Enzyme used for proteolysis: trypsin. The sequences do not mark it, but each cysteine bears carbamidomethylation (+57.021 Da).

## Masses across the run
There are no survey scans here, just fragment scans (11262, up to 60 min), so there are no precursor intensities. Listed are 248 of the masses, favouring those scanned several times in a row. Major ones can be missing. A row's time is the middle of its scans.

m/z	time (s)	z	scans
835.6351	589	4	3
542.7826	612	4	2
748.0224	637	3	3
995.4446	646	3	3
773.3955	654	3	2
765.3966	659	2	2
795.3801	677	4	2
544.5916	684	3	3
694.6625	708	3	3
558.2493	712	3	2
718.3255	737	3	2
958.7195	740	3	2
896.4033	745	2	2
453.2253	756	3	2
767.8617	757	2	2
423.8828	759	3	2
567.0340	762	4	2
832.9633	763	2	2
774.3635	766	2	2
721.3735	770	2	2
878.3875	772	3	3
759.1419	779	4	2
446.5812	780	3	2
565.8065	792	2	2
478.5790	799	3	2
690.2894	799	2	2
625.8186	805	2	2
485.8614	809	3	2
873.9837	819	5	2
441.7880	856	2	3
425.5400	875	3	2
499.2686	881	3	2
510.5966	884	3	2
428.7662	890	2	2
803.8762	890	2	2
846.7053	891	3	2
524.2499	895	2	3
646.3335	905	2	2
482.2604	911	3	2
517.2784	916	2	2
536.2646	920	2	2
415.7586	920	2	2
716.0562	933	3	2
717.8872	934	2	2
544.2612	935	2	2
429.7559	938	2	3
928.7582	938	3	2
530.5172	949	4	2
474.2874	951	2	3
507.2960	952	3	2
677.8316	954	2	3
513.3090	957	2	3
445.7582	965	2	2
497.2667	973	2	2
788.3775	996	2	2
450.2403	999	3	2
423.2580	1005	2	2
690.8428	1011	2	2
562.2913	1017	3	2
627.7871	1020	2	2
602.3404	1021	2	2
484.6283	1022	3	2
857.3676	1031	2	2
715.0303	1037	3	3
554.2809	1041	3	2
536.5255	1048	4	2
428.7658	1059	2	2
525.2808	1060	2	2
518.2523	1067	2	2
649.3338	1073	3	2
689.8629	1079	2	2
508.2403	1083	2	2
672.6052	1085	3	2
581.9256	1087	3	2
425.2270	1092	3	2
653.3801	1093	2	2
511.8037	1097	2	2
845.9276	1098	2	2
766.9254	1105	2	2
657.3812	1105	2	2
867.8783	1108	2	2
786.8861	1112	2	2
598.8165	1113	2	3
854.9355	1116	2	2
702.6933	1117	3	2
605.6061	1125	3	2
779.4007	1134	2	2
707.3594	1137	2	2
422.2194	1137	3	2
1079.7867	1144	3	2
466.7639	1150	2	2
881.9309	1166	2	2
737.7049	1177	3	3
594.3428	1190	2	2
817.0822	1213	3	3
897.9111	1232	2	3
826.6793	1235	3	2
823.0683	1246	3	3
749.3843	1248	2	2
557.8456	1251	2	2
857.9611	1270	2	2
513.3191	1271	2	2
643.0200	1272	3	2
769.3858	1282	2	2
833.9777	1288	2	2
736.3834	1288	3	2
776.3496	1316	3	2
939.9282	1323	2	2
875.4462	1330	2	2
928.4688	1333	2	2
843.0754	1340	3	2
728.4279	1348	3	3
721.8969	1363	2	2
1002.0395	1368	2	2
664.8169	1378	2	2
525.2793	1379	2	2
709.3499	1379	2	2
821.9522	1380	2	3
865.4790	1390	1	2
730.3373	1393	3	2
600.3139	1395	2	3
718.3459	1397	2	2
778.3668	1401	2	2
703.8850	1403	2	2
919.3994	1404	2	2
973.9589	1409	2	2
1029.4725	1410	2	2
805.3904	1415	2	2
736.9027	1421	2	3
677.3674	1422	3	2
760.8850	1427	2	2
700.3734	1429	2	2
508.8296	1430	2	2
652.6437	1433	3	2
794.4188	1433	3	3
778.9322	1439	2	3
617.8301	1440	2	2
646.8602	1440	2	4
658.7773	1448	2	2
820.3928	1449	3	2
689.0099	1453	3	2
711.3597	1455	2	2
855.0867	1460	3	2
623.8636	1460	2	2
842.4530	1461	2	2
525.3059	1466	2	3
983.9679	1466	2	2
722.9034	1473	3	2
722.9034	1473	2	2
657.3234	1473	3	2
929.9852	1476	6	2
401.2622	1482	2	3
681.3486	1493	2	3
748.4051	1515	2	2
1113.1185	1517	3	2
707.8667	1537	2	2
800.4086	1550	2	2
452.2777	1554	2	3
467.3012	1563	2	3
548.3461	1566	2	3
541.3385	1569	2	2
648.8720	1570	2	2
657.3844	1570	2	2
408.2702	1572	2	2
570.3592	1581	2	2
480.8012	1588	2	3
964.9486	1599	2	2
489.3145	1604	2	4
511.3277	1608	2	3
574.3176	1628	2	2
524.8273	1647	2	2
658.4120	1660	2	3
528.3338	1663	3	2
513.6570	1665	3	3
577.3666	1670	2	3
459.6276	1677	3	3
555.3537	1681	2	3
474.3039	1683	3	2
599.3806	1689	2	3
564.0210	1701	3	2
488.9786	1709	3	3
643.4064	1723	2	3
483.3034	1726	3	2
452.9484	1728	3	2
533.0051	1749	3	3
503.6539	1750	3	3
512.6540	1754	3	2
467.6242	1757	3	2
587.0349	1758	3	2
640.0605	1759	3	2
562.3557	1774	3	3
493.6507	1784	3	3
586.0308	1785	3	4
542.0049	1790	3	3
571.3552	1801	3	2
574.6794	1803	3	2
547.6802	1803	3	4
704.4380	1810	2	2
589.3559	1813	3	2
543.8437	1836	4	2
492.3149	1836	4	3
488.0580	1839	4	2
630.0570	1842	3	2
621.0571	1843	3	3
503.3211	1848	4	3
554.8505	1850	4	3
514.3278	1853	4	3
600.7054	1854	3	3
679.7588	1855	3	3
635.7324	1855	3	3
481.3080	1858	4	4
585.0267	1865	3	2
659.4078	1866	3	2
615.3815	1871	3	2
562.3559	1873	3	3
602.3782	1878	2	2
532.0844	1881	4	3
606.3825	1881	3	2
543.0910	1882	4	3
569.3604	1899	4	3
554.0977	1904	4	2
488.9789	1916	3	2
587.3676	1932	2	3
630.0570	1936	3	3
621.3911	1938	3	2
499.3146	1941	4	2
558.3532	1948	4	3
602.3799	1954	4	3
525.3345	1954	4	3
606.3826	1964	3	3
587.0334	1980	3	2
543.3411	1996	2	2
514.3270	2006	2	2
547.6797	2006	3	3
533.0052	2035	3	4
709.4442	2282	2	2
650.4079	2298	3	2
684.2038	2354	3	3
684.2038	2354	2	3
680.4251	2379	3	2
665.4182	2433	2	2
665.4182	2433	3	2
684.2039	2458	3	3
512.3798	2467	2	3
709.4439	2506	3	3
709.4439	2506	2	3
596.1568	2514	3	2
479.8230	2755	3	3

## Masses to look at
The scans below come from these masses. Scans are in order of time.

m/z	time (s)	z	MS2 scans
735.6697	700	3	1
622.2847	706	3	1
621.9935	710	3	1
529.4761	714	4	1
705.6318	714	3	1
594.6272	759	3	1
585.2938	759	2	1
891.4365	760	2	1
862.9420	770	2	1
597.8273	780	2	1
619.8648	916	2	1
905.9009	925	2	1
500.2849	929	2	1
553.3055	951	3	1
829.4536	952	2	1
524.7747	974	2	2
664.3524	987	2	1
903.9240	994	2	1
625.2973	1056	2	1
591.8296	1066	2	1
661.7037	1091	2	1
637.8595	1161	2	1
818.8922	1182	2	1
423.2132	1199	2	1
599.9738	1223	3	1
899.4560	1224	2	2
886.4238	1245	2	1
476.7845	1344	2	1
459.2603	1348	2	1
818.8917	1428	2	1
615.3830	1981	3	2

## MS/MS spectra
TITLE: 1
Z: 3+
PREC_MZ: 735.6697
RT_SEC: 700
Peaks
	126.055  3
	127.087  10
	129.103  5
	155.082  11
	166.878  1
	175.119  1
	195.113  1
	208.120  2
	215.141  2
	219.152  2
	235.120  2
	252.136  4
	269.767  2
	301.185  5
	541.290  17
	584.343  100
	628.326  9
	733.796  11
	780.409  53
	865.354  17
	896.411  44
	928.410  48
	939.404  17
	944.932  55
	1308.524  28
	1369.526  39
Best match: no reliable match

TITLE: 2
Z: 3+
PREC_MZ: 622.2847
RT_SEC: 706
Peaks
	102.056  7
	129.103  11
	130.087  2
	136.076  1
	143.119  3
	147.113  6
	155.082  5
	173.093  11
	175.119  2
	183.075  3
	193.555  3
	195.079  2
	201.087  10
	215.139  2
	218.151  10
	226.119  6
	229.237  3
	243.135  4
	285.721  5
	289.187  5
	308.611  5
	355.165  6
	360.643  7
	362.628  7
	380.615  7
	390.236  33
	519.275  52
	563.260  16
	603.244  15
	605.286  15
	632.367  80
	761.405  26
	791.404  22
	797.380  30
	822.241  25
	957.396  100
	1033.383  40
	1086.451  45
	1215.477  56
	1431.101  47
Best match: EAATSREDDEELETAAK - 0.99
What each peak is: y1+ at 147.113, y2+ at 218.151, y3+ at 289.187, y4+ at 390.236, y5+ at 519.275, y6+ at 632.367, y7+ at 761.405, b2+ at 201.087, y1-H2O+ at 129.103, y1-NH3+ at 130.087, b2-H2O+ at 183.075, b4-H2O+ at 355.165, b9-H2O+ at 957.396, b11-H2O+ at 1215.477, a1+ at 102.056, a2+ at 173.093, internal EL-CO at 215.139, internal EL at 243.135

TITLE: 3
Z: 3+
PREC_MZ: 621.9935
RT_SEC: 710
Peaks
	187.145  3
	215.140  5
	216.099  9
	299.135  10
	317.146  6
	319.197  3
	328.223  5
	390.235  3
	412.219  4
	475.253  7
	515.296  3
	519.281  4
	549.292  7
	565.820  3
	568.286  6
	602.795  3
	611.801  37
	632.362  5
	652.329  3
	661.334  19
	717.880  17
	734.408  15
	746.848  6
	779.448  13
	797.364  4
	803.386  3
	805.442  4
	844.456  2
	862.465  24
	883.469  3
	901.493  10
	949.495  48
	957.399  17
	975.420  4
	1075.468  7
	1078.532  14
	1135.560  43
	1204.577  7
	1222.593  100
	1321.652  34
Best match: SQTIIVSGESGAGKTEATK - 0.99
What each peak is: y3+ at 319.197, y5+ at 549.292, y7+ at 734.408, y8+ at 805.442, y9+ at 862.465, y10+ at 949.495, y10++ at 475.253, y11+ at 1078.532, y12+ at 1135.560, y12++ at 568.286, y13+ at 1222.593, y13++ at 611.801, y14+ at 1321.652, y14++ at 661.334, y15++ at 717.880, b2+ at 216.099, b3+ at 317.146, y9-H2O+ at 844.456, y13-H2O+ at 1204.577, y13-H2O++ at 602.795, y14-H2O++ at 652.329, b3-H2O+ at 299.135, b4-H2O+ at 412.219, internal TI-CO at 187.145, internal TI at 215.140, internal TII at 328.223

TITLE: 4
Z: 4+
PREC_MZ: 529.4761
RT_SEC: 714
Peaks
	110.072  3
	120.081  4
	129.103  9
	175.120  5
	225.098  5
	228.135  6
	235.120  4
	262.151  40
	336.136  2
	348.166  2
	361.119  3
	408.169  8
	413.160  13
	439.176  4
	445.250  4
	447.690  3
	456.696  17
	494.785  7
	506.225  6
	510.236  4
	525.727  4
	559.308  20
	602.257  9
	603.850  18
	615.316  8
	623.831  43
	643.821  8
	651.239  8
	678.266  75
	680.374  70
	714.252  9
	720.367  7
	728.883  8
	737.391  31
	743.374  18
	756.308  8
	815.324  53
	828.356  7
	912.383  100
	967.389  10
Best match: VCAESHEVSGFPHGDEDSR - 0.90
What each peak is: y1+ at 175.120, y2+ at 262.151, y4+ at 506.225, y6+ at 678.266, y7+ at 815.324, y7++ at 408.169, y15++ at 828.356, b8+ at 912.383, b8++ at 456.696, b11++ at 602.257, b8-H2O++ at 447.690, internal SH at 225.098, internal PH at 235.120, internal CAE at 361.119, internal PHGDED at 651.239, H immonium at 110.072, F immonium at 120.081

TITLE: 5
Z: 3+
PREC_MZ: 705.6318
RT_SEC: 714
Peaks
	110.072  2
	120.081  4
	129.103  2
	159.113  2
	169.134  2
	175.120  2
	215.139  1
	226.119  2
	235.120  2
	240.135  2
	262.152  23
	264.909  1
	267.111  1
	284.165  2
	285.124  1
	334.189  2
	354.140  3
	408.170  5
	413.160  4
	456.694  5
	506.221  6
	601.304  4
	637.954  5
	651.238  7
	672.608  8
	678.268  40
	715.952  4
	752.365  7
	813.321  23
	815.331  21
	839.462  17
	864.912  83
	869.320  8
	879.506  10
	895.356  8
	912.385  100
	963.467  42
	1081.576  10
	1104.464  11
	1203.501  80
Same neutral mass as scan 4, in a different charge state and at about the same time. Recurring here: that scan's b8+, b8++, y1+, y2+, y4+, y6+, y7+ and y7++.
Best match: VCAESHEVSGFPHGDEDSR - 0.90
What each peak is: y1+ at 175.120, y2+ at 262.152, y4+ at 506.221, y6+ at 678.268, y7+ at 815.331, y7++ at 408.170, y18+++ at 672.608, b7+ at 813.321, b8+ at 912.385, b8++ at 456.694, b11+ at 1203.501, y8-NH3+ at 895.356, internal PH at 235.120, internal HE at 267.111, internal ESH at 354.140, internal PHGDED at 651.238, H immonium at 110.072, F immonium at 120.081

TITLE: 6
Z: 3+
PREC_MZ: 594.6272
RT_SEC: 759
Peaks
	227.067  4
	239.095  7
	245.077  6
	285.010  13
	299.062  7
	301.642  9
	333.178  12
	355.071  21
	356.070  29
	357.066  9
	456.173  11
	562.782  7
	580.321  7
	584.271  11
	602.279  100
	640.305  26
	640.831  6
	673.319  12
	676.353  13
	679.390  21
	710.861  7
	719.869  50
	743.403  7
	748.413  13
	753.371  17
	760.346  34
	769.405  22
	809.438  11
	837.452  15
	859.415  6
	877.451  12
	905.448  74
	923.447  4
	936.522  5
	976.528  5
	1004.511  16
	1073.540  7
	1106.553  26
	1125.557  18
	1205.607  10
Best match: EDVSARPPAVSAPGDGEK - 0.99
What each peak is: y3+ at 333.178, y6+ at 602.279, y6++ at 301.642, y7+ at 673.319, y8+ at 760.346, y9+ at 859.415, y12++ at 562.782, y13++ at 640.831, y14++ at 676.353, y15++ at 719.869, y16++ at 769.405, b2+ at 245.077, y6-H2O+ at 584.271, y12-H2O+ at 1106.553, y15-H2O++ at 710.861, b2-H2O+ at 227.067, b6-H2O+ at 640.305, b9-H2O+ at 905.448, b10-H2O+ at 1004.511, internal PGDGE at 456.173

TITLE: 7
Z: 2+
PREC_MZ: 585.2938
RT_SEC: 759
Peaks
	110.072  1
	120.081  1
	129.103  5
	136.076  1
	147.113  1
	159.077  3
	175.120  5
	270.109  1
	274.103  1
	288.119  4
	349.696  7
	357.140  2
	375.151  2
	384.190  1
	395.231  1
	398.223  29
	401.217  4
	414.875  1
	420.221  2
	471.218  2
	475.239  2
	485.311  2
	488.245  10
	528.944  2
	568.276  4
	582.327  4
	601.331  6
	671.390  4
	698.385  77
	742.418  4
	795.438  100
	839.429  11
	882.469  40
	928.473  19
Best match: TGESPPLSPER - 0.99
What each peak is: y1+ at 175.120, y3+ at 401.217, y4+ at 488.245, y5+ at 601.331, y6+ at 698.385, y6++ at 349.696, y7+ at 795.438, y7++ at 398.223, y8+ at 882.469, b2+ at 159.077, b3+ at 288.119, b4+ at 375.151, y3-NH3+ at 384.190, y4-NH3+ at 471.218, b3-H2O+ at 270.109, b4-H2O+ at 357.140, internal GES at 274.103, internal SPPL at 395.231

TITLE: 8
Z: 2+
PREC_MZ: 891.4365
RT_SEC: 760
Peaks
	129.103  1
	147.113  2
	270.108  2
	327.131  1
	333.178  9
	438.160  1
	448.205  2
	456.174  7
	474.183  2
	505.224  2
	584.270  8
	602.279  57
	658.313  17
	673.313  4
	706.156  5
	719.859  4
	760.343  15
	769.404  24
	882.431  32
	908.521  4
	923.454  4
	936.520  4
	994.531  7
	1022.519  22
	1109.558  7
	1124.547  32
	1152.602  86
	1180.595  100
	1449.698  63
The same neutral mass as scan 6, in a different charge state and at about the same time. Recurring here: that scan's y3+, y6+, y7+, y8+, y15++ and y16++.
Best match: EDVSARPPAVSAPGDGEK - 0.99
What each peak is: y1+ at 147.113, y3+ at 333.178, y4+ at 448.205, y5+ at 505.224, y6+ at 602.279, y7+ at 673.313, y8+ at 760.343, y12+ at 1124.547, y15++ at 719.859, y16++ at 769.404, b6+ at 658.313, b9+ at 923.454, b10+ at 1022.519, b11+ at 1109.558, b12+ at 1180.595, b15+ at 1449.698, y1-H2O+ at 129.103, y6-H2O+ at 584.270, a10+ at 994.531, a12+ at 1152.602, precursor-H2O++ at 882.431, internal PGD at 270.108, internal PGDG at 327.131, internal PGDGE at 456.174

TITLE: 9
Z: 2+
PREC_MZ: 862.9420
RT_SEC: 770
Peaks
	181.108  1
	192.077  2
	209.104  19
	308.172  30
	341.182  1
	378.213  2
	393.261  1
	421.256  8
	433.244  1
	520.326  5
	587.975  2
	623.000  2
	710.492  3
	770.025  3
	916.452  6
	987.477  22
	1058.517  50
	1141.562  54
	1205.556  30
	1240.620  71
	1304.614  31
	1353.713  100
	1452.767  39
Best match: AHVIVM[+15.9949]AATNRPNSID - 0.90
What each peak is: y8+ at 916.452, y9+ at 987.477, y10+ at 1058.517, y11+ at 1205.556, y12+ at 1304.614, b2+ at 209.104, b3+ at 308.172, b4+ at 421.256, b5+ at 520.326, y11-CH4SO+ at 1141.562, y13-CH4SO+ at 1353.713, a2+ at 181.108, a4+ at 393.261

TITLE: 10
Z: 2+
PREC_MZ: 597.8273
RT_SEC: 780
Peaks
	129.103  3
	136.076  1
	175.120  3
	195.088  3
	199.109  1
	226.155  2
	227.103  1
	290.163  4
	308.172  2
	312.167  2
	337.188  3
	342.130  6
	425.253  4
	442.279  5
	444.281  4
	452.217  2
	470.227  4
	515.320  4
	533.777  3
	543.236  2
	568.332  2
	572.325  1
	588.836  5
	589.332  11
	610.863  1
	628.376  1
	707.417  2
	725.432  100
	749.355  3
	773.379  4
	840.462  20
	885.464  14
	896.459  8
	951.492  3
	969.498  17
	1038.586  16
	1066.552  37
Best match: KPEDPSVPGLR - 0.99
What each peak is: y1+ at 175.120, y4+ at 442.279, y6+ at 628.376, y7+ at 725.432, y8+ at 840.462, y9+ at 969.498, y10+ at 1066.552, y10++ at 533.777, b2+ at 226.155, b4+ at 470.227, y4-NH3+ at 425.253, y7-H2O+ at 707.417, y9-H2O+ at 951.492, b3-H2O+ at 337.188, b4-H2O+ at 452.217, internal PE-CO at 199.109, internal PE at 227.103, internal PED at 342.130

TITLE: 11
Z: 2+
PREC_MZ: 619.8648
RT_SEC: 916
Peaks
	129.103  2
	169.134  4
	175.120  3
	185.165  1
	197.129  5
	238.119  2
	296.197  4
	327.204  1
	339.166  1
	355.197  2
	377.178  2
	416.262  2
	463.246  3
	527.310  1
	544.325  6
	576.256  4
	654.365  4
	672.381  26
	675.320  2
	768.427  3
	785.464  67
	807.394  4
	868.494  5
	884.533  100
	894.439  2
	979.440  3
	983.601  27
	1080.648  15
Best match: ASPVVIQQQLR - 0.99
What each peak is: y1+ at 175.120, y3+ at 416.262, y4+ at 544.325, y5+ at 672.381, y6+ at 785.464, y7+ at 884.533, y8+ at 983.601, y9+ at 1080.648, b4+ at 355.197, b3-H2O+ at 238.119, a4+ at 327.204, internal PV-CO at 169.134, internal PV at 197.129, internal PVV at 296.197

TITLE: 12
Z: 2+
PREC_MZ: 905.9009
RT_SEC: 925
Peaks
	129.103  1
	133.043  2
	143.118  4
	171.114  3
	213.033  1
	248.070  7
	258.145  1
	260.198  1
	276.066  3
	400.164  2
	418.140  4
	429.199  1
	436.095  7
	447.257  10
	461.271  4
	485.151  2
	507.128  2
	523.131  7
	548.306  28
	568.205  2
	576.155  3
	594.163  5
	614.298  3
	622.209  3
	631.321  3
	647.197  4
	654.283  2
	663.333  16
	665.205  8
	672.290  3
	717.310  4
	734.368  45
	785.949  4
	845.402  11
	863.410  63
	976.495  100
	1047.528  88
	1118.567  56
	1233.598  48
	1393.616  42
Best match: AVSCCDAALEADSNSLK - 0.99
What each peak is: y2+ at 260.198, y4+ at 461.271, y5+ at 548.306, y6+ at 663.333, y7+ at 734.368, y8+ at 863.410, y9+ at 976.495, y10+ at 1047.528, y11+ at 1118.567, y12+ at 1233.598, y13+ at 1393.616, b2+ at 171.114, b3+ at 258.145, y1-H2O+ at 129.103, y8-H2O+ at 845.402, b4-H2O+ at 400.164, a2+ at 143.118, internal SC at 248.070, internal CD at 276.066, internal CDAA at 418.140, internal LEAD at 429.199, internal CCD at 436.095, internal SCCD at 523.131, C(cam) immonium at 133.043

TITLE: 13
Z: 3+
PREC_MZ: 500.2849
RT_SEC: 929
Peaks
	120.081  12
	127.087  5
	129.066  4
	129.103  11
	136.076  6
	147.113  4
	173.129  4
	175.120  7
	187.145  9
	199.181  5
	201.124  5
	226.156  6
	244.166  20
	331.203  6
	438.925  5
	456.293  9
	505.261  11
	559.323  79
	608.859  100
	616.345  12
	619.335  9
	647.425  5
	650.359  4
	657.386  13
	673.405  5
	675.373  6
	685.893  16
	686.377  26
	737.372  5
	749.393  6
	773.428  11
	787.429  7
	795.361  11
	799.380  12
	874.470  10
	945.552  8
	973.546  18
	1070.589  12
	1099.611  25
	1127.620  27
Best match: GAGPVFRPVLSSSPK - 0.99
What each peak is: y1+ at 147.113, y2+ at 244.166, y3+ at 331.203, y5+ at 505.261, y10++ at 559.323, y11++ at 608.859, y12++ at 657.386, y13++ at 685.893, b2+ at 129.066, y1-H2O+ at 129.103, y2-H2O+ at 226.156, b13-H2O++ at 619.335, internal LS-CO at 173.129, internal LS at 201.124, F immonium at 120.081

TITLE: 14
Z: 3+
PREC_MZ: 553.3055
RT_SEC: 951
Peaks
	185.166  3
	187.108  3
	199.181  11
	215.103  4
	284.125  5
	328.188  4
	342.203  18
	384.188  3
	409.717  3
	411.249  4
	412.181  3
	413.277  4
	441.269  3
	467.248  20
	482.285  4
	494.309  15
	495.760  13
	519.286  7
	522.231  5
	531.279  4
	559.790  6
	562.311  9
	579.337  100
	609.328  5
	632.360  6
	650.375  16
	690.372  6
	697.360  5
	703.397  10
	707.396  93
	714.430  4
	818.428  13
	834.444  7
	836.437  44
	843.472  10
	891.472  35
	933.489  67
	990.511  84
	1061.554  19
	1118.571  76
Best match: ILDVVGAGPEGAPAHVR - 0.99
What each peak is: y3+ at 411.249, y4+ at 482.285, y5+ at 579.337, y6+ at 650.375, y7+ at 707.396, y8+ at 836.437, y9+ at 933.489, y9++ at 467.248, y10+ at 990.511, y10++ at 495.760, y11+ at 1061.554, y11++ at 531.279, y12+ at 1118.571, y12++ at 559.790, y13++ at 609.328, b3+ at 342.203, b4+ at 441.269, y5-NH3+ at 562.311, y7-NH3+ at 690.372, y8-H2O+ at 818.428, y8-H2O++ at 409.717, a2+ at 199.181, a4+ at 413.277, internal DV-CO at 187.108, internal DV at 215.103, internal GPE at 284.125, internal LDV at 328.188

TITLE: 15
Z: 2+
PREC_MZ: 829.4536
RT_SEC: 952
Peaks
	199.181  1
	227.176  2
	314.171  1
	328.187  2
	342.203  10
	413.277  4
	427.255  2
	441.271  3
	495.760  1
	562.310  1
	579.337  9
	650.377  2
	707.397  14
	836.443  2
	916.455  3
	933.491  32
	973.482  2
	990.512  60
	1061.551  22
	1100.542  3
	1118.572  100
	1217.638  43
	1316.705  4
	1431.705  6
The same neutral mass as scan 14, in a different charge state and at about the same time. The peaks in common include scan 14's y6+, y7+, y8+, y9+, y10+, y10++, y11+ and y12+.
Best match: ILDVVGAGPEGAPAHVR - 0.99
What each peak is: y5+ at 579.337, y6+ at 650.377, y7+ at 707.397, y8+ at 836.443, y9+ at 933.491, y10+ at 990.512, y10++ at 495.760, y11+ at 1061.551, y12+ at 1118.572, y13+ at 1217.638, y14+ at 1316.705, b2+ at 227.176, b3+ at 342.203, b4+ at 441.271, y5-NH3+ at 562.310, y10-NH3+ at 973.482, a2+ at 199.181, a4+ at 413.277, internal DVV at 314.171, internal LDV at 328.187, internal LDVV at 427.255

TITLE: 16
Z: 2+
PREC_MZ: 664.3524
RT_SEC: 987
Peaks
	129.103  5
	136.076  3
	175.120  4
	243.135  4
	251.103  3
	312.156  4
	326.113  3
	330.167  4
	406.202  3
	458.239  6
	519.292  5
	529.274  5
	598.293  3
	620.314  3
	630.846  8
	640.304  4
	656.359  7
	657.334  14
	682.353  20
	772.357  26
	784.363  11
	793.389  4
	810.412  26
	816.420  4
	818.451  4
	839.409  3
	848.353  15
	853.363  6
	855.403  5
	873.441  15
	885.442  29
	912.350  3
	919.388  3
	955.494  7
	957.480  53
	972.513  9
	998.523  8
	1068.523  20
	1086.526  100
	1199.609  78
Best match: KLEFQYLSGSR - 0.99
What each peak is: y1+ at 175.120, y4+ at 406.202, y5+ at 519.292, y6+ at 682.353, y7+ at 810.412, y8+ at 957.480, y9+ at 1086.526, y10+ at 1199.609, y7-NH3+ at 793.389, y9-H2O+ at 1068.523, internal LE at 243.135, Y immonium at 136.076

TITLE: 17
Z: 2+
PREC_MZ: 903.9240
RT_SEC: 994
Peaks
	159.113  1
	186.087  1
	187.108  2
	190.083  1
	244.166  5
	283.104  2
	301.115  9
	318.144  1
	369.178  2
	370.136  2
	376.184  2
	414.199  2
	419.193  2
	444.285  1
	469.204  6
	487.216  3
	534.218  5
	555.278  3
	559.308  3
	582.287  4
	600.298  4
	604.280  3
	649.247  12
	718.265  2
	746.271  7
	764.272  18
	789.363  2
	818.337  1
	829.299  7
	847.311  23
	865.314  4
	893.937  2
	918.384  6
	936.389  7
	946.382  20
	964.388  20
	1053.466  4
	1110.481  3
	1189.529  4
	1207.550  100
Best match: SVDGQLPGYTDDDTVPK - 0.99
What each peak is: y2+ at 244.166, y4+ at 444.285, y5+ at 559.308, y7+ at 789.363, y9+ at 1053.466, y10+ at 1110.481, y11+ at 1207.550, y11++ at 604.280, b2+ at 187.108, b5+ at 487.216, b6+ at 600.298, y11-H2O+ at 1189.529, b5-H2O+ at 469.204, b6-H2O+ at 582.287, a2+ at 159.113, internal GQ at 186.087, internal DGQ at 301.115, internal PGY at 318.144, internal DGQL at 414.199, internal PGYT at 419.193, internal PGYTD at 534.218, internal PGYTDD at 649.247

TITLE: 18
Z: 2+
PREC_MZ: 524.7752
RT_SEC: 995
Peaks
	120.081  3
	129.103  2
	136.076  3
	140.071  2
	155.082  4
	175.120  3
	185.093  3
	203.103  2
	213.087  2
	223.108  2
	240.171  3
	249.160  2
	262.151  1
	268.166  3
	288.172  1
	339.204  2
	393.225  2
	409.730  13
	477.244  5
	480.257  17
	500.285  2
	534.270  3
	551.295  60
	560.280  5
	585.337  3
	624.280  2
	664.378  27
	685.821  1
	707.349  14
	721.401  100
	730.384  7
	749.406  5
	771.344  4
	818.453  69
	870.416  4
Best match: ETPGIASFAR - 0.99
What each peak is: y1+ at 175.120, y3+ at 393.225, y4+ at 480.257, y5+ at 551.295, y6+ at 664.378, y7+ at 721.401, y8+ at 818.453, y8++ at 409.730, y5-NH3+ at 534.270, b2-H2O+ at 213.087, a2+ at 203.103, internal PG at 155.082, internal PGI at 268.166, internal PGIA at 339.204, F immonium at 120.081

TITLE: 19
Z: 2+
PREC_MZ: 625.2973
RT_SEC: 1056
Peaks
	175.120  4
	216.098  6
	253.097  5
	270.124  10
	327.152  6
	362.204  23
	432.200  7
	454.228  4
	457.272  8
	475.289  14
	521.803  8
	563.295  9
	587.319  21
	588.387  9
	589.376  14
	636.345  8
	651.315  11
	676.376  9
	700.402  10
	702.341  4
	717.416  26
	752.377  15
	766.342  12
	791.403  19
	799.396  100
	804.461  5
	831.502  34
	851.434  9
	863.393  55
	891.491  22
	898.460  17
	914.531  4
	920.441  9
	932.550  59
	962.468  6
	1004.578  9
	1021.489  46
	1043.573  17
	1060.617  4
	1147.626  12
Best match: WTVPDSEM[+15.9949]LR - 0.99
What each peak is: y1+ at 175.120, y5+ at 651.315, y6+ at 766.342, y7+ at 863.393, y7++ at 432.200, y8+ at 962.468, y5-CH4SO+ at 587.319, y6-CH4SO+ at 702.341, y7-CH4SO+ at 799.396, y8-CH4SO+ at 898.460, b2-H2O+ at 270.124

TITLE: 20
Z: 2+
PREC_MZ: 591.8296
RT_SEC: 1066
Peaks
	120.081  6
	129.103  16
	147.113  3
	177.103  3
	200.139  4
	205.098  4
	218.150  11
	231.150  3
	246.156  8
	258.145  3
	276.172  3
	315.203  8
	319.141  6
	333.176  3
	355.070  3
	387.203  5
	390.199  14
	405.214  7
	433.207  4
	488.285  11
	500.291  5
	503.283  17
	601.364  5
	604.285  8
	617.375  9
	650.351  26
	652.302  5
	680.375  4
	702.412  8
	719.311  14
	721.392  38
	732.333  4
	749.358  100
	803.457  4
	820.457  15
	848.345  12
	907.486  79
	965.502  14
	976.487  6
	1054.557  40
Best match: KFSVAFLGDAK - 0.99
What each peak is: y1+ at 147.113, y2+ at 218.150, y3+ at 333.176, y4+ at 390.199, y5+ at 503.283, y6+ at 650.351, y7+ at 721.392, y8+ at 820.457, y9+ at 907.486, y10+ at 1054.557, b2+ at 276.172, b6+ at 680.375, b9+ at 965.502, y1-H2O+ at 129.103, y2-H2O+ at 200.139, internal SVA at 258.145, internal FSVA at 405.214, internal FLGD at 433.207, F immonium at 120.081

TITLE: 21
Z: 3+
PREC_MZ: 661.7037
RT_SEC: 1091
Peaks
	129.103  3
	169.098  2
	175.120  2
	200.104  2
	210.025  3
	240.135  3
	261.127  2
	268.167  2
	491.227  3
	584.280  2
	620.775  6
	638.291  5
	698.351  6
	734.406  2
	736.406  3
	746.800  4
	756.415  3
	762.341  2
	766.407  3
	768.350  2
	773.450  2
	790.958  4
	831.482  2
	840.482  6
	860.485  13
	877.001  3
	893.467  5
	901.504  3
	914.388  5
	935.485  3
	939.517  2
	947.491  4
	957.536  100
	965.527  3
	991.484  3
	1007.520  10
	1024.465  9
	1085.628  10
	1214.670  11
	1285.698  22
Best match: APAVLM[+15.9949]VAEKPSIAETIAR - 0.99
What each peak is: y1+ at 175.120, y7+ at 773.450, y8+ at 860.485, y9+ at 957.536, y10+ at 1085.628, y11+ at 1214.670, y12+ at 1285.698, y14++ at 766.407, b2+ at 169.098, b3+ at 240.135, y7-NH3+ at 756.415, y9-H2O+ at 939.517, y14-CH4SO++ at 734.406, internal LM[+15.9949] at 261.127, internal PAV at 268.167

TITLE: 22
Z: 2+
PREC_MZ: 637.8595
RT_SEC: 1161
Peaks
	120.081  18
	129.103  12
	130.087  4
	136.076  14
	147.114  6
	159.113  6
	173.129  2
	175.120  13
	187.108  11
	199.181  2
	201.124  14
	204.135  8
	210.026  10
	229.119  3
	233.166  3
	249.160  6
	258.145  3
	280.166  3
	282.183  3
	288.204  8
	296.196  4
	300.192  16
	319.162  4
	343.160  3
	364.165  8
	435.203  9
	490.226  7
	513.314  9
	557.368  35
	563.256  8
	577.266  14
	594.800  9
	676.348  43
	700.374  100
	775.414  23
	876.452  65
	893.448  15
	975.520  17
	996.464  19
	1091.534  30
Best match: SVLVTVLQACGK - 0.99
What each peak is: y1+ at 147.114, y2+ at 204.135, y3+ at 364.165, y4+ at 435.203, y5+ at 563.256, y6+ at 676.348, y7+ at 775.414, y8+ at 876.452, y9+ at 975.520, b2+ at 187.108, b3+ at 300.192, y1-H2O+ at 129.103, y1-NH3+ at 130.087, b3-H2O+ at 282.183, a2+ at 159.113

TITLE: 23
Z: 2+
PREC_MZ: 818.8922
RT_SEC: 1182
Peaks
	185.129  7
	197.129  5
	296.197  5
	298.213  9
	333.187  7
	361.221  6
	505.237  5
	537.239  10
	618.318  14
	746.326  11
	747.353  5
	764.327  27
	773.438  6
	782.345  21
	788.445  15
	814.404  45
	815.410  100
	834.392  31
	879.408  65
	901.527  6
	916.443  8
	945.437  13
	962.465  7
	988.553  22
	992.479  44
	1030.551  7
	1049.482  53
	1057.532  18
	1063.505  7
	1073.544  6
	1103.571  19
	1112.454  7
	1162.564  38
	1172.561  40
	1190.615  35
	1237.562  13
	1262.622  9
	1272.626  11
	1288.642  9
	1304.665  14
Best match: CTANSDSLCGLAVLR - 0.90
What each peak is: y7+ at 788.445, y8+ at 901.527, y9+ at 988.553, y10+ at 1103.571, y11+ at 1190.615, y12+ at 1304.665

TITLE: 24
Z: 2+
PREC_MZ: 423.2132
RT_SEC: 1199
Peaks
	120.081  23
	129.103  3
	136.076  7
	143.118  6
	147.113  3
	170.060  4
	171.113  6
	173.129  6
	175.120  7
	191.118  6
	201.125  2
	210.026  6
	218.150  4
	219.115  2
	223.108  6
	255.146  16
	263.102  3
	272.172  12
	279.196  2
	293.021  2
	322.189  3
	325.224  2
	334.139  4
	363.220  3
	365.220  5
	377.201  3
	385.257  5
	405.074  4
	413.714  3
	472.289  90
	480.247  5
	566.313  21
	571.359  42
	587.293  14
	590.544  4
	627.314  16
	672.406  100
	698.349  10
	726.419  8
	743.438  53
Best match: EM[+15.9949]PSLPR - 0.95
What each peak is: y1+ at 175.120, y2+ at 272.172, y3+ at 385.257, y4+ at 472.289, y2-NH3+ at 255.146

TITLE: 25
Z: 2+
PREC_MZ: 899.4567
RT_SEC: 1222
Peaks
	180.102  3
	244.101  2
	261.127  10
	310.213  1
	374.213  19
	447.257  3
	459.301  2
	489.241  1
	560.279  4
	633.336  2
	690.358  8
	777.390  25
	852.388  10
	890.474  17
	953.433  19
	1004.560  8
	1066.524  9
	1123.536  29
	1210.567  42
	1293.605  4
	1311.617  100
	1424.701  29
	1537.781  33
Best match: LM[+15.9949]LITSGLTYEADAQR - 0.99
What each peak is: y4+ at 489.241, y5+ at 560.279, y7+ at 852.388, y8+ at 953.433, y9+ at 1066.524, y10+ at 1123.536, y11+ at 1210.567, y12+ at 1311.617, y14+ at 1537.781, b2+ at 261.127, b3+ at 374.213, b13+ at 1424.701, y12-H2O+ at 1293.605, b3-CH4SO+ at 310.213

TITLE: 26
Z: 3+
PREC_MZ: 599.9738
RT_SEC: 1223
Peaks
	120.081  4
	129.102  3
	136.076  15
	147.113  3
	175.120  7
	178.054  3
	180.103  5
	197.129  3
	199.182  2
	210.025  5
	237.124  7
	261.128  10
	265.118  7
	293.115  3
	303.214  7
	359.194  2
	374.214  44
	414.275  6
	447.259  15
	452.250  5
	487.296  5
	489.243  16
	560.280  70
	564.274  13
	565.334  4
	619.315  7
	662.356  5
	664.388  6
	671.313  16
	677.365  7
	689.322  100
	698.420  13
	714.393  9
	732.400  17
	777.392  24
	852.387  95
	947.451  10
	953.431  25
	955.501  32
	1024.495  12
The same neutral mass as scan 25, in a different charge state and at about the same time. Recurring here: that scan's b2+, b3+, y4+, y5+, y7+ and y8+.
Best match: LM[+15.9949]LITSGLTYEADAQR - 0.99
What each peak is: y1+ at 175.120, y4+ at 489.243, y5+ at 560.280, y6+ at 689.322, y7+ at 852.387, y8+ at 953.431, b2+ at 261.128, b3+ at 374.214, b4+ at 487.296, b7+ at 732.400, y6-H2O+ at 671.313, b2-CH4SO+ at 197.129, b7-H2O+ at 714.393, internal TY-CO at 237.124, internal TY at 265.118, internal YE at 293.115, internal ITSG at 359.194, Y immonium at 136.076

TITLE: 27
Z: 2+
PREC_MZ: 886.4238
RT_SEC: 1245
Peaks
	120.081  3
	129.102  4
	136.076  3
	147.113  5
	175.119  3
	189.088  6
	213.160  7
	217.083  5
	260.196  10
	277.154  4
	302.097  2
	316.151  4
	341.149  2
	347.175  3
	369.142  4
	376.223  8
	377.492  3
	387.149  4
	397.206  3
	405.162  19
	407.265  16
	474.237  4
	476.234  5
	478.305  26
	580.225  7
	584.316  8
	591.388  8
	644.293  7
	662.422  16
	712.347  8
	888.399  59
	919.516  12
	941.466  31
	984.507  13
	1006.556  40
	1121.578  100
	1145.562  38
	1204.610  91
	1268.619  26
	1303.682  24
Best match: TSTDVM[+15.9949]DSQEALAFLK - 0.99
What each peak is: y1+ at 147.113, y2+ at 260.196, y3+ at 407.265, y4+ at 478.305, y5+ at 591.388, y6+ at 662.422, y8+ at 919.516, y9+ at 1006.556, y10+ at 1121.578, y11+ at 1268.619, b2+ at 189.088, b4+ at 405.162, y1-H2O+ at 129.102, y12-CH4SO+ at 1303.682, b4-H2O+ at 387.149, internal TD at 217.083, internal TDV at 316.151, F immonium at 120.081

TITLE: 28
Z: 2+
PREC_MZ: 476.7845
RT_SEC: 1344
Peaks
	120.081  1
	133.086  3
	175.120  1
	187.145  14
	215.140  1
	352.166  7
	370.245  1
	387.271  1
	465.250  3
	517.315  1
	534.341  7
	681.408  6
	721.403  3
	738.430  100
Best match: TIGFFLVR - 0.99
What each peak is: y1+ at 175.120, y3+ at 387.271, y4+ at 534.341, y5+ at 681.408, y6+ at 738.430, b2+ at 215.140, y3-NH3+ at 370.245, y4-NH3+ at 517.315, y6-NH3+ at 721.403, a2+ at 187.145, internal GFF at 352.166, internal IGFF at 465.250, F immonium at 120.081

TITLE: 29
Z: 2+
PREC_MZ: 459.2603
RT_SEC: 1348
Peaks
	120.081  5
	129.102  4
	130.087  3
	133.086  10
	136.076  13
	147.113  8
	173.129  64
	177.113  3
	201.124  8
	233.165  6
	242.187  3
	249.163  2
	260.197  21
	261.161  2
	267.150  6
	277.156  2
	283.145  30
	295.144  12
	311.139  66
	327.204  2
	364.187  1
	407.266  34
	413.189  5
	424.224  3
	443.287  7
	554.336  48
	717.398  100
Best match: SLYFFLK - 0.99
What each peak is: y1+ at 147.113, y2+ at 260.197, y3+ at 407.266, y4+ at 554.336, y5+ at 717.398, b2+ at 201.124, b3+ at 364.187, y1-H2O+ at 129.102, y1-NH3+ at 130.087, y2-H2O+ at 242.187, a2+ at 173.129, internal FL-CO at 233.165, internal FL at 261.161, internal FF-CO at 267.150, internal LY at 277.156, internal YF-CO at 283.145, internal FF at 295.144, internal YF at 311.139, internal LYF at 424.224, F immonium at 120.081, Y immonium at 136.076

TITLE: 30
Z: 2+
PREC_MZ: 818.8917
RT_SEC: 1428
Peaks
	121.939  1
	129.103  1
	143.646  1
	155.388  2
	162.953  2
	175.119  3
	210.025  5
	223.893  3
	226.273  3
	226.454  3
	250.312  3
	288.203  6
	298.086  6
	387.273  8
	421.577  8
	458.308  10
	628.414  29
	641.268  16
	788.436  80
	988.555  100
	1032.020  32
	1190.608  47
Same precursor as scan 23, but 4 min later. Shared peaks include scan 23's y7+, y9+ and y11+.
Best match: CTANSDSLCGLAVLR - 0.99
What each peak is: y1+ at 175.119, y2+ at 288.203, y3+ at 387.273, y4+ at 458.308, y6+ at 628.414, y7+ at 788.436, y9+ at 988.555, y11+ at 1190.608

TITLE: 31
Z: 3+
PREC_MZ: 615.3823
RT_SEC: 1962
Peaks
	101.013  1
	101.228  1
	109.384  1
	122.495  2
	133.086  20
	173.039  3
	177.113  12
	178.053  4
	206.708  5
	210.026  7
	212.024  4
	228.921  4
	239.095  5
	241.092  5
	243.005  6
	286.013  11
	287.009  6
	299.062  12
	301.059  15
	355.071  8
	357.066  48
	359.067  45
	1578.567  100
Best match: none found

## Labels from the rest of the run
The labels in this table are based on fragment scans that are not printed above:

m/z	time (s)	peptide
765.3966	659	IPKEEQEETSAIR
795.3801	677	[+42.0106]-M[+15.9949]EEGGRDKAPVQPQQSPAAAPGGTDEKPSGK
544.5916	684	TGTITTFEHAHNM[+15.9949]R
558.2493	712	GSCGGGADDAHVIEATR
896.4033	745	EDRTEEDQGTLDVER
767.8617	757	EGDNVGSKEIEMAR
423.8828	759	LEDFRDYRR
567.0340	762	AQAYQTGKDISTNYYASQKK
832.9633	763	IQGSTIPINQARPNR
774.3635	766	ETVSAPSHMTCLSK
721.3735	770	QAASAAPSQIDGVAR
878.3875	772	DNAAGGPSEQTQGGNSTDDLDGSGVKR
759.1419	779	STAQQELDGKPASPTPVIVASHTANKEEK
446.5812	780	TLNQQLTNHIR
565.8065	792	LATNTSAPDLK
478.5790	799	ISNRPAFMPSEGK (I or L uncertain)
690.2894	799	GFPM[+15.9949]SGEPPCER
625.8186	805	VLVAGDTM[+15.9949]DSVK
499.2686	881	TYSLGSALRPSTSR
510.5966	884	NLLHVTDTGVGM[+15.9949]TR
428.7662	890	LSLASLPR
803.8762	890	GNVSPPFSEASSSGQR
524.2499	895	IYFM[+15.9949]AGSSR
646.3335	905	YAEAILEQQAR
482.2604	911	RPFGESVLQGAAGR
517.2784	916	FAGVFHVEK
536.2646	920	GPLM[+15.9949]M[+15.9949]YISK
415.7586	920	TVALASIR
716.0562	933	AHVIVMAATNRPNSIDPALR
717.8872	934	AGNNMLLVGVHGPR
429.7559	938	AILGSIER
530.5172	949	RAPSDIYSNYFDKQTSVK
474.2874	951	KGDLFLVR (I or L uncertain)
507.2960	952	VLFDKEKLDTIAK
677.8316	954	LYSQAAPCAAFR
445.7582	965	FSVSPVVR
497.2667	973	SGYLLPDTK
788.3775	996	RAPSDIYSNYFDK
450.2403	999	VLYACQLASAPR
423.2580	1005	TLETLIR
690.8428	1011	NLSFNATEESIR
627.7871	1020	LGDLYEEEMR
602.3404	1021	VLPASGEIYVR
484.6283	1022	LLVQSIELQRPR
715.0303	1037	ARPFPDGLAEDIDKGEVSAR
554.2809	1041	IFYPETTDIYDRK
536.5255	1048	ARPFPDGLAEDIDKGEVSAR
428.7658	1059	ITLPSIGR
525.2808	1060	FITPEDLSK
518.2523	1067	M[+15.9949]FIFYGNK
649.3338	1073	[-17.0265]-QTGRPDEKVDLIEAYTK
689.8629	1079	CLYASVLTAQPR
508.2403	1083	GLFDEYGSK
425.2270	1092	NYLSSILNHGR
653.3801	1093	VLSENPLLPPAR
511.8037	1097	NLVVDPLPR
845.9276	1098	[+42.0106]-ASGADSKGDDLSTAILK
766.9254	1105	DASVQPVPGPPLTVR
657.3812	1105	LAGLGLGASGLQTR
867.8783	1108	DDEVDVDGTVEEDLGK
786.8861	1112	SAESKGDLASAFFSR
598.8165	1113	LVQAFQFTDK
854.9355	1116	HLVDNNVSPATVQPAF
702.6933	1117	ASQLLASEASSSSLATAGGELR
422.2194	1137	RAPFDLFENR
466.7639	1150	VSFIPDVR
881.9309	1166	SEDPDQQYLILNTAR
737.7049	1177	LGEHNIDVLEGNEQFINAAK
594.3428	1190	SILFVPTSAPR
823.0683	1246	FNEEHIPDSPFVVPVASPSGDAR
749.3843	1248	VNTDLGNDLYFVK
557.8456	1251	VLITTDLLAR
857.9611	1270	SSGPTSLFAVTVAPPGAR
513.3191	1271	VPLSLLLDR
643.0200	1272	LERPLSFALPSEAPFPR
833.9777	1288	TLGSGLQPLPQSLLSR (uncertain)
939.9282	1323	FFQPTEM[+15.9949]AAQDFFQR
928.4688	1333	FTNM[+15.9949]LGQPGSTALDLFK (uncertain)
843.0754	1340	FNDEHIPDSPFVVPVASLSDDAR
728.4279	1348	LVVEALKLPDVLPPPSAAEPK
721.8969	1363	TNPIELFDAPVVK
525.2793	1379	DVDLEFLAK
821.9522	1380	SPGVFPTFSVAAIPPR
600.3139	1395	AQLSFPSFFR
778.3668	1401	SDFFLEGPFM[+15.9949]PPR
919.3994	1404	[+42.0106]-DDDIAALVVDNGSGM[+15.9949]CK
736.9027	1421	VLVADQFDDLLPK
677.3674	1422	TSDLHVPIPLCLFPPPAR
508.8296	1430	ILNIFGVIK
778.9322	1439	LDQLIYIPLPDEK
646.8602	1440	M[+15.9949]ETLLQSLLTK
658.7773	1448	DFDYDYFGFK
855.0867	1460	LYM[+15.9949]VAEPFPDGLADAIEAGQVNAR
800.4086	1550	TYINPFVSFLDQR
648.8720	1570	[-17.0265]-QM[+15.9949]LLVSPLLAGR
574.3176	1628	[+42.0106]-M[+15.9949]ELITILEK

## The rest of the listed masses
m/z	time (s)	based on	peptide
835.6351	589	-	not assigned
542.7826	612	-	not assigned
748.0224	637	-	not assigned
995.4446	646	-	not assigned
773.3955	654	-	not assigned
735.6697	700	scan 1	not assigned
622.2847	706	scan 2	EAATSREDDEELETAAK
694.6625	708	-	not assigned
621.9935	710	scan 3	SQTIIVSGESGAGKTEATK
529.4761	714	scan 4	VCAESHEVSGFPHGDEDSR
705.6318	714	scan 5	VCAESHEVSGFPHGDEDSR
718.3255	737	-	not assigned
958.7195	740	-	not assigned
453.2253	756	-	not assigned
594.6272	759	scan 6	EDVSARPPAVSAPGDGEK
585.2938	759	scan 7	TGESPPLSPER
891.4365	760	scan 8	EDVSARPPAVSAPGDGEK
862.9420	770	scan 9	AHVIVM[+15.9949]AATNRPNSID
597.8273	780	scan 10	KPEDPSVPGLR
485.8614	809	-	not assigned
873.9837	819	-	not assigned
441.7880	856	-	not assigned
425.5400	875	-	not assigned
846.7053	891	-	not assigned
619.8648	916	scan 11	ASPVVIQQQLR
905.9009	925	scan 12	AVSCCDAALEADSNSLK
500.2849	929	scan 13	GAGPVFRPVLSSSPK
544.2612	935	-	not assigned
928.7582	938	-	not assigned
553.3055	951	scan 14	ILDVVGAGPEGAPAHVR
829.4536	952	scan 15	ILDVVGAGPEGAPAHVR
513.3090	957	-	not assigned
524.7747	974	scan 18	ETPGIASFAR
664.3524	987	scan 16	KLEFQYLSGSR
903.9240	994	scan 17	SVDGQLPGYTDDDTVPK
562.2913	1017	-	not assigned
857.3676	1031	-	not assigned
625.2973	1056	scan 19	WTVPDSEM[+15.9949]LR
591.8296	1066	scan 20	KFSVAFLGDAK
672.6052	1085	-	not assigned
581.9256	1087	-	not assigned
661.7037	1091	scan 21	APAVLM[+15.9949]VAEKPSIAETIAR
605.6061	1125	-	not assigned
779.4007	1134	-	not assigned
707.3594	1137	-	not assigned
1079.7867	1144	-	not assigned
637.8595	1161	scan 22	SVLVTVLQACGK
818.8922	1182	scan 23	CTANSDSLCGLAVLR
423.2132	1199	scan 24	EM[+15.9949]PSLPR
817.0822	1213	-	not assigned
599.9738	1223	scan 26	LM[+15.9949]LITSGLTYEADAQR
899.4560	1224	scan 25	LM[+15.9949]LITSGLTYEADAQR
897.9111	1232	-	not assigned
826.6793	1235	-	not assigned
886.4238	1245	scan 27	TSTDVM[+15.9949]DSQEALAFLK
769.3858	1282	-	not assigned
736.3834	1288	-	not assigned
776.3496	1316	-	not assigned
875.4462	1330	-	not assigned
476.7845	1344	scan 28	TIGFFLVR
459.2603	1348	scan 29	SLYFFLK
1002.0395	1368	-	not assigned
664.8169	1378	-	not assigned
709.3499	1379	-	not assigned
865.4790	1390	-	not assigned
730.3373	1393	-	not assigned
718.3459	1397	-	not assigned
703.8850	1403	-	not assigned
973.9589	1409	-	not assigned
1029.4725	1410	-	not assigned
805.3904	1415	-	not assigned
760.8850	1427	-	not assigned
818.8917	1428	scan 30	CTANSDSLCGLAVLR
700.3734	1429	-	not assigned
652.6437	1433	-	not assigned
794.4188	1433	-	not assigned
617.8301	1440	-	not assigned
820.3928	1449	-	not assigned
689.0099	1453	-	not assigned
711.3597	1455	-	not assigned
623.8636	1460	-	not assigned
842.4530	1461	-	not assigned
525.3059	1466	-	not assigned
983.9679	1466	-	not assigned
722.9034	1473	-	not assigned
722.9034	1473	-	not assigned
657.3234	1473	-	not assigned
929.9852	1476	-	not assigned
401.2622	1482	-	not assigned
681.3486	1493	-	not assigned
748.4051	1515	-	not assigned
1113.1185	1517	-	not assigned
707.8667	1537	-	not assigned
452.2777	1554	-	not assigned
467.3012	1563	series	probably an ethoxylated polymer, one of a series 44.026 Da apart in neutral mass
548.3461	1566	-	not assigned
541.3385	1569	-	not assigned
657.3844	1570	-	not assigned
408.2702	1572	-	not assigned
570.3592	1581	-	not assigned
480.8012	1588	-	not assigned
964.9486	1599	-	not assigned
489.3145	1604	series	probably an ethoxylated polymer, one of a series 44.026 Da apart in neutral mass
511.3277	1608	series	probably an ethoxylated polymer, one of a series 44.026 Da apart in neutral mass
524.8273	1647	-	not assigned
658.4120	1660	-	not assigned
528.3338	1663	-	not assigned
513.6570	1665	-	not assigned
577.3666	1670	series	probably an ethoxylated polymer, one of a series 44.026 Da apart in neutral mass
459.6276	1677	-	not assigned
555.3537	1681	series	probably an ethoxylated polymer, one of a series 44.026 Da apart in neutral mass
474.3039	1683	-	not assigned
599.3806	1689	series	probably an ethoxylated polymer, one of a series 44.026 Da apart in neutral mass
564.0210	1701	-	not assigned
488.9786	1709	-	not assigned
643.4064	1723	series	probably an ethoxylated polymer, one of a series 44.026 Da apart in neutral mass
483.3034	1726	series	probably an ethoxylated polymer, one of a series 44.026 Da apart in neutral mass
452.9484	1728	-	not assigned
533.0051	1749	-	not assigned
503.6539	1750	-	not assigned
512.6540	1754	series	probably an ethoxylated polymer, one of a series 44.026 Da apart in neutral mass
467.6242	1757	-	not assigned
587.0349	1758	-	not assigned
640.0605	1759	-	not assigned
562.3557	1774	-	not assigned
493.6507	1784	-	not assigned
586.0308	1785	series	probably an ethoxylated polymer, one of a series 44.026 Da apart in neutral mass
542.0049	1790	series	probably an ethoxylated polymer, one of a series 44.026 Da apart in neutral mass
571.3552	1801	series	probably an ethoxylated polymer, one of a series 44.026 Da apart in neutral mass
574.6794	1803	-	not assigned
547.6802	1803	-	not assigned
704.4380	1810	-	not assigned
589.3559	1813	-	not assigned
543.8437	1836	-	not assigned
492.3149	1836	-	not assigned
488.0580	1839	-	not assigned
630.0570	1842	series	probably an ethoxylated polymer, one of a series 44.026 Da apart in neutral mass
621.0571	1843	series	probably an ethoxylated polymer, one of a series 44.026 Da apart in neutral mass
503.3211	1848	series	probably an ethoxylated polymer, one of a series 44.026 Da apart in neutral mass
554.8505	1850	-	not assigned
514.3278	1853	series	probably an ethoxylated polymer, one of a series 44.026 Da apart in neutral mass
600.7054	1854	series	probably an ethoxylated polymer, one of a series 44.026 Da apart in neutral mass
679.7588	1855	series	probably an ethoxylated polymer, one of a series 44.026 Da apart in neutral mass
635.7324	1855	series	probably an ethoxylated polymer, one of a series 44.026 Da apart in neutral mass
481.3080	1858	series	probably an ethoxylated polymer, one of a series 44.026 Da apart in neutral mass
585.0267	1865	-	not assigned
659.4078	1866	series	probably an ethoxylated polymer, one of a series 44.026 Da apart in neutral mass
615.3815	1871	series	probably an ethoxylated polymer, one of a series 44.026 Da apart in neutral mass
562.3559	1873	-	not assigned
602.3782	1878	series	probably an ethoxylated polymer, one of a series 44.026 Da apart in neutral mass
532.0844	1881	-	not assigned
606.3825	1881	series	probably an ethoxylated polymer, one of a series 44.026 Da apart in neutral mass
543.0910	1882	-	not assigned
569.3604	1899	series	probably an ethoxylated polymer, one of a series 44.026 Da apart in neutral mass
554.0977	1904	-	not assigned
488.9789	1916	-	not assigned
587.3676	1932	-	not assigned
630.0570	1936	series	probably an ethoxylated polymer, one of a series 44.026 Da apart in neutral mass
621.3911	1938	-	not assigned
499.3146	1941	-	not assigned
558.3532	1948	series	probably an ethoxylated polymer, one of a series 44.026 Da apart in neutral mass
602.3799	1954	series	probably an ethoxylated polymer, one of a series 44.026 Da apart in neutral mass
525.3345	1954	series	probably an ethoxylated polymer, one of a series 44.026 Da apart in neutral mass
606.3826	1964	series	probably an ethoxylated polymer, one of a series 44.026 Da apart in neutral mass
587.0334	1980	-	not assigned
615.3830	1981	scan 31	probably an ethoxylated polymer, one of a series 44.026 Da apart in neutral mass
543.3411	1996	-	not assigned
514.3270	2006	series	probably an ethoxylated polymer, one of a series 44.026 Da apart in neutral mass
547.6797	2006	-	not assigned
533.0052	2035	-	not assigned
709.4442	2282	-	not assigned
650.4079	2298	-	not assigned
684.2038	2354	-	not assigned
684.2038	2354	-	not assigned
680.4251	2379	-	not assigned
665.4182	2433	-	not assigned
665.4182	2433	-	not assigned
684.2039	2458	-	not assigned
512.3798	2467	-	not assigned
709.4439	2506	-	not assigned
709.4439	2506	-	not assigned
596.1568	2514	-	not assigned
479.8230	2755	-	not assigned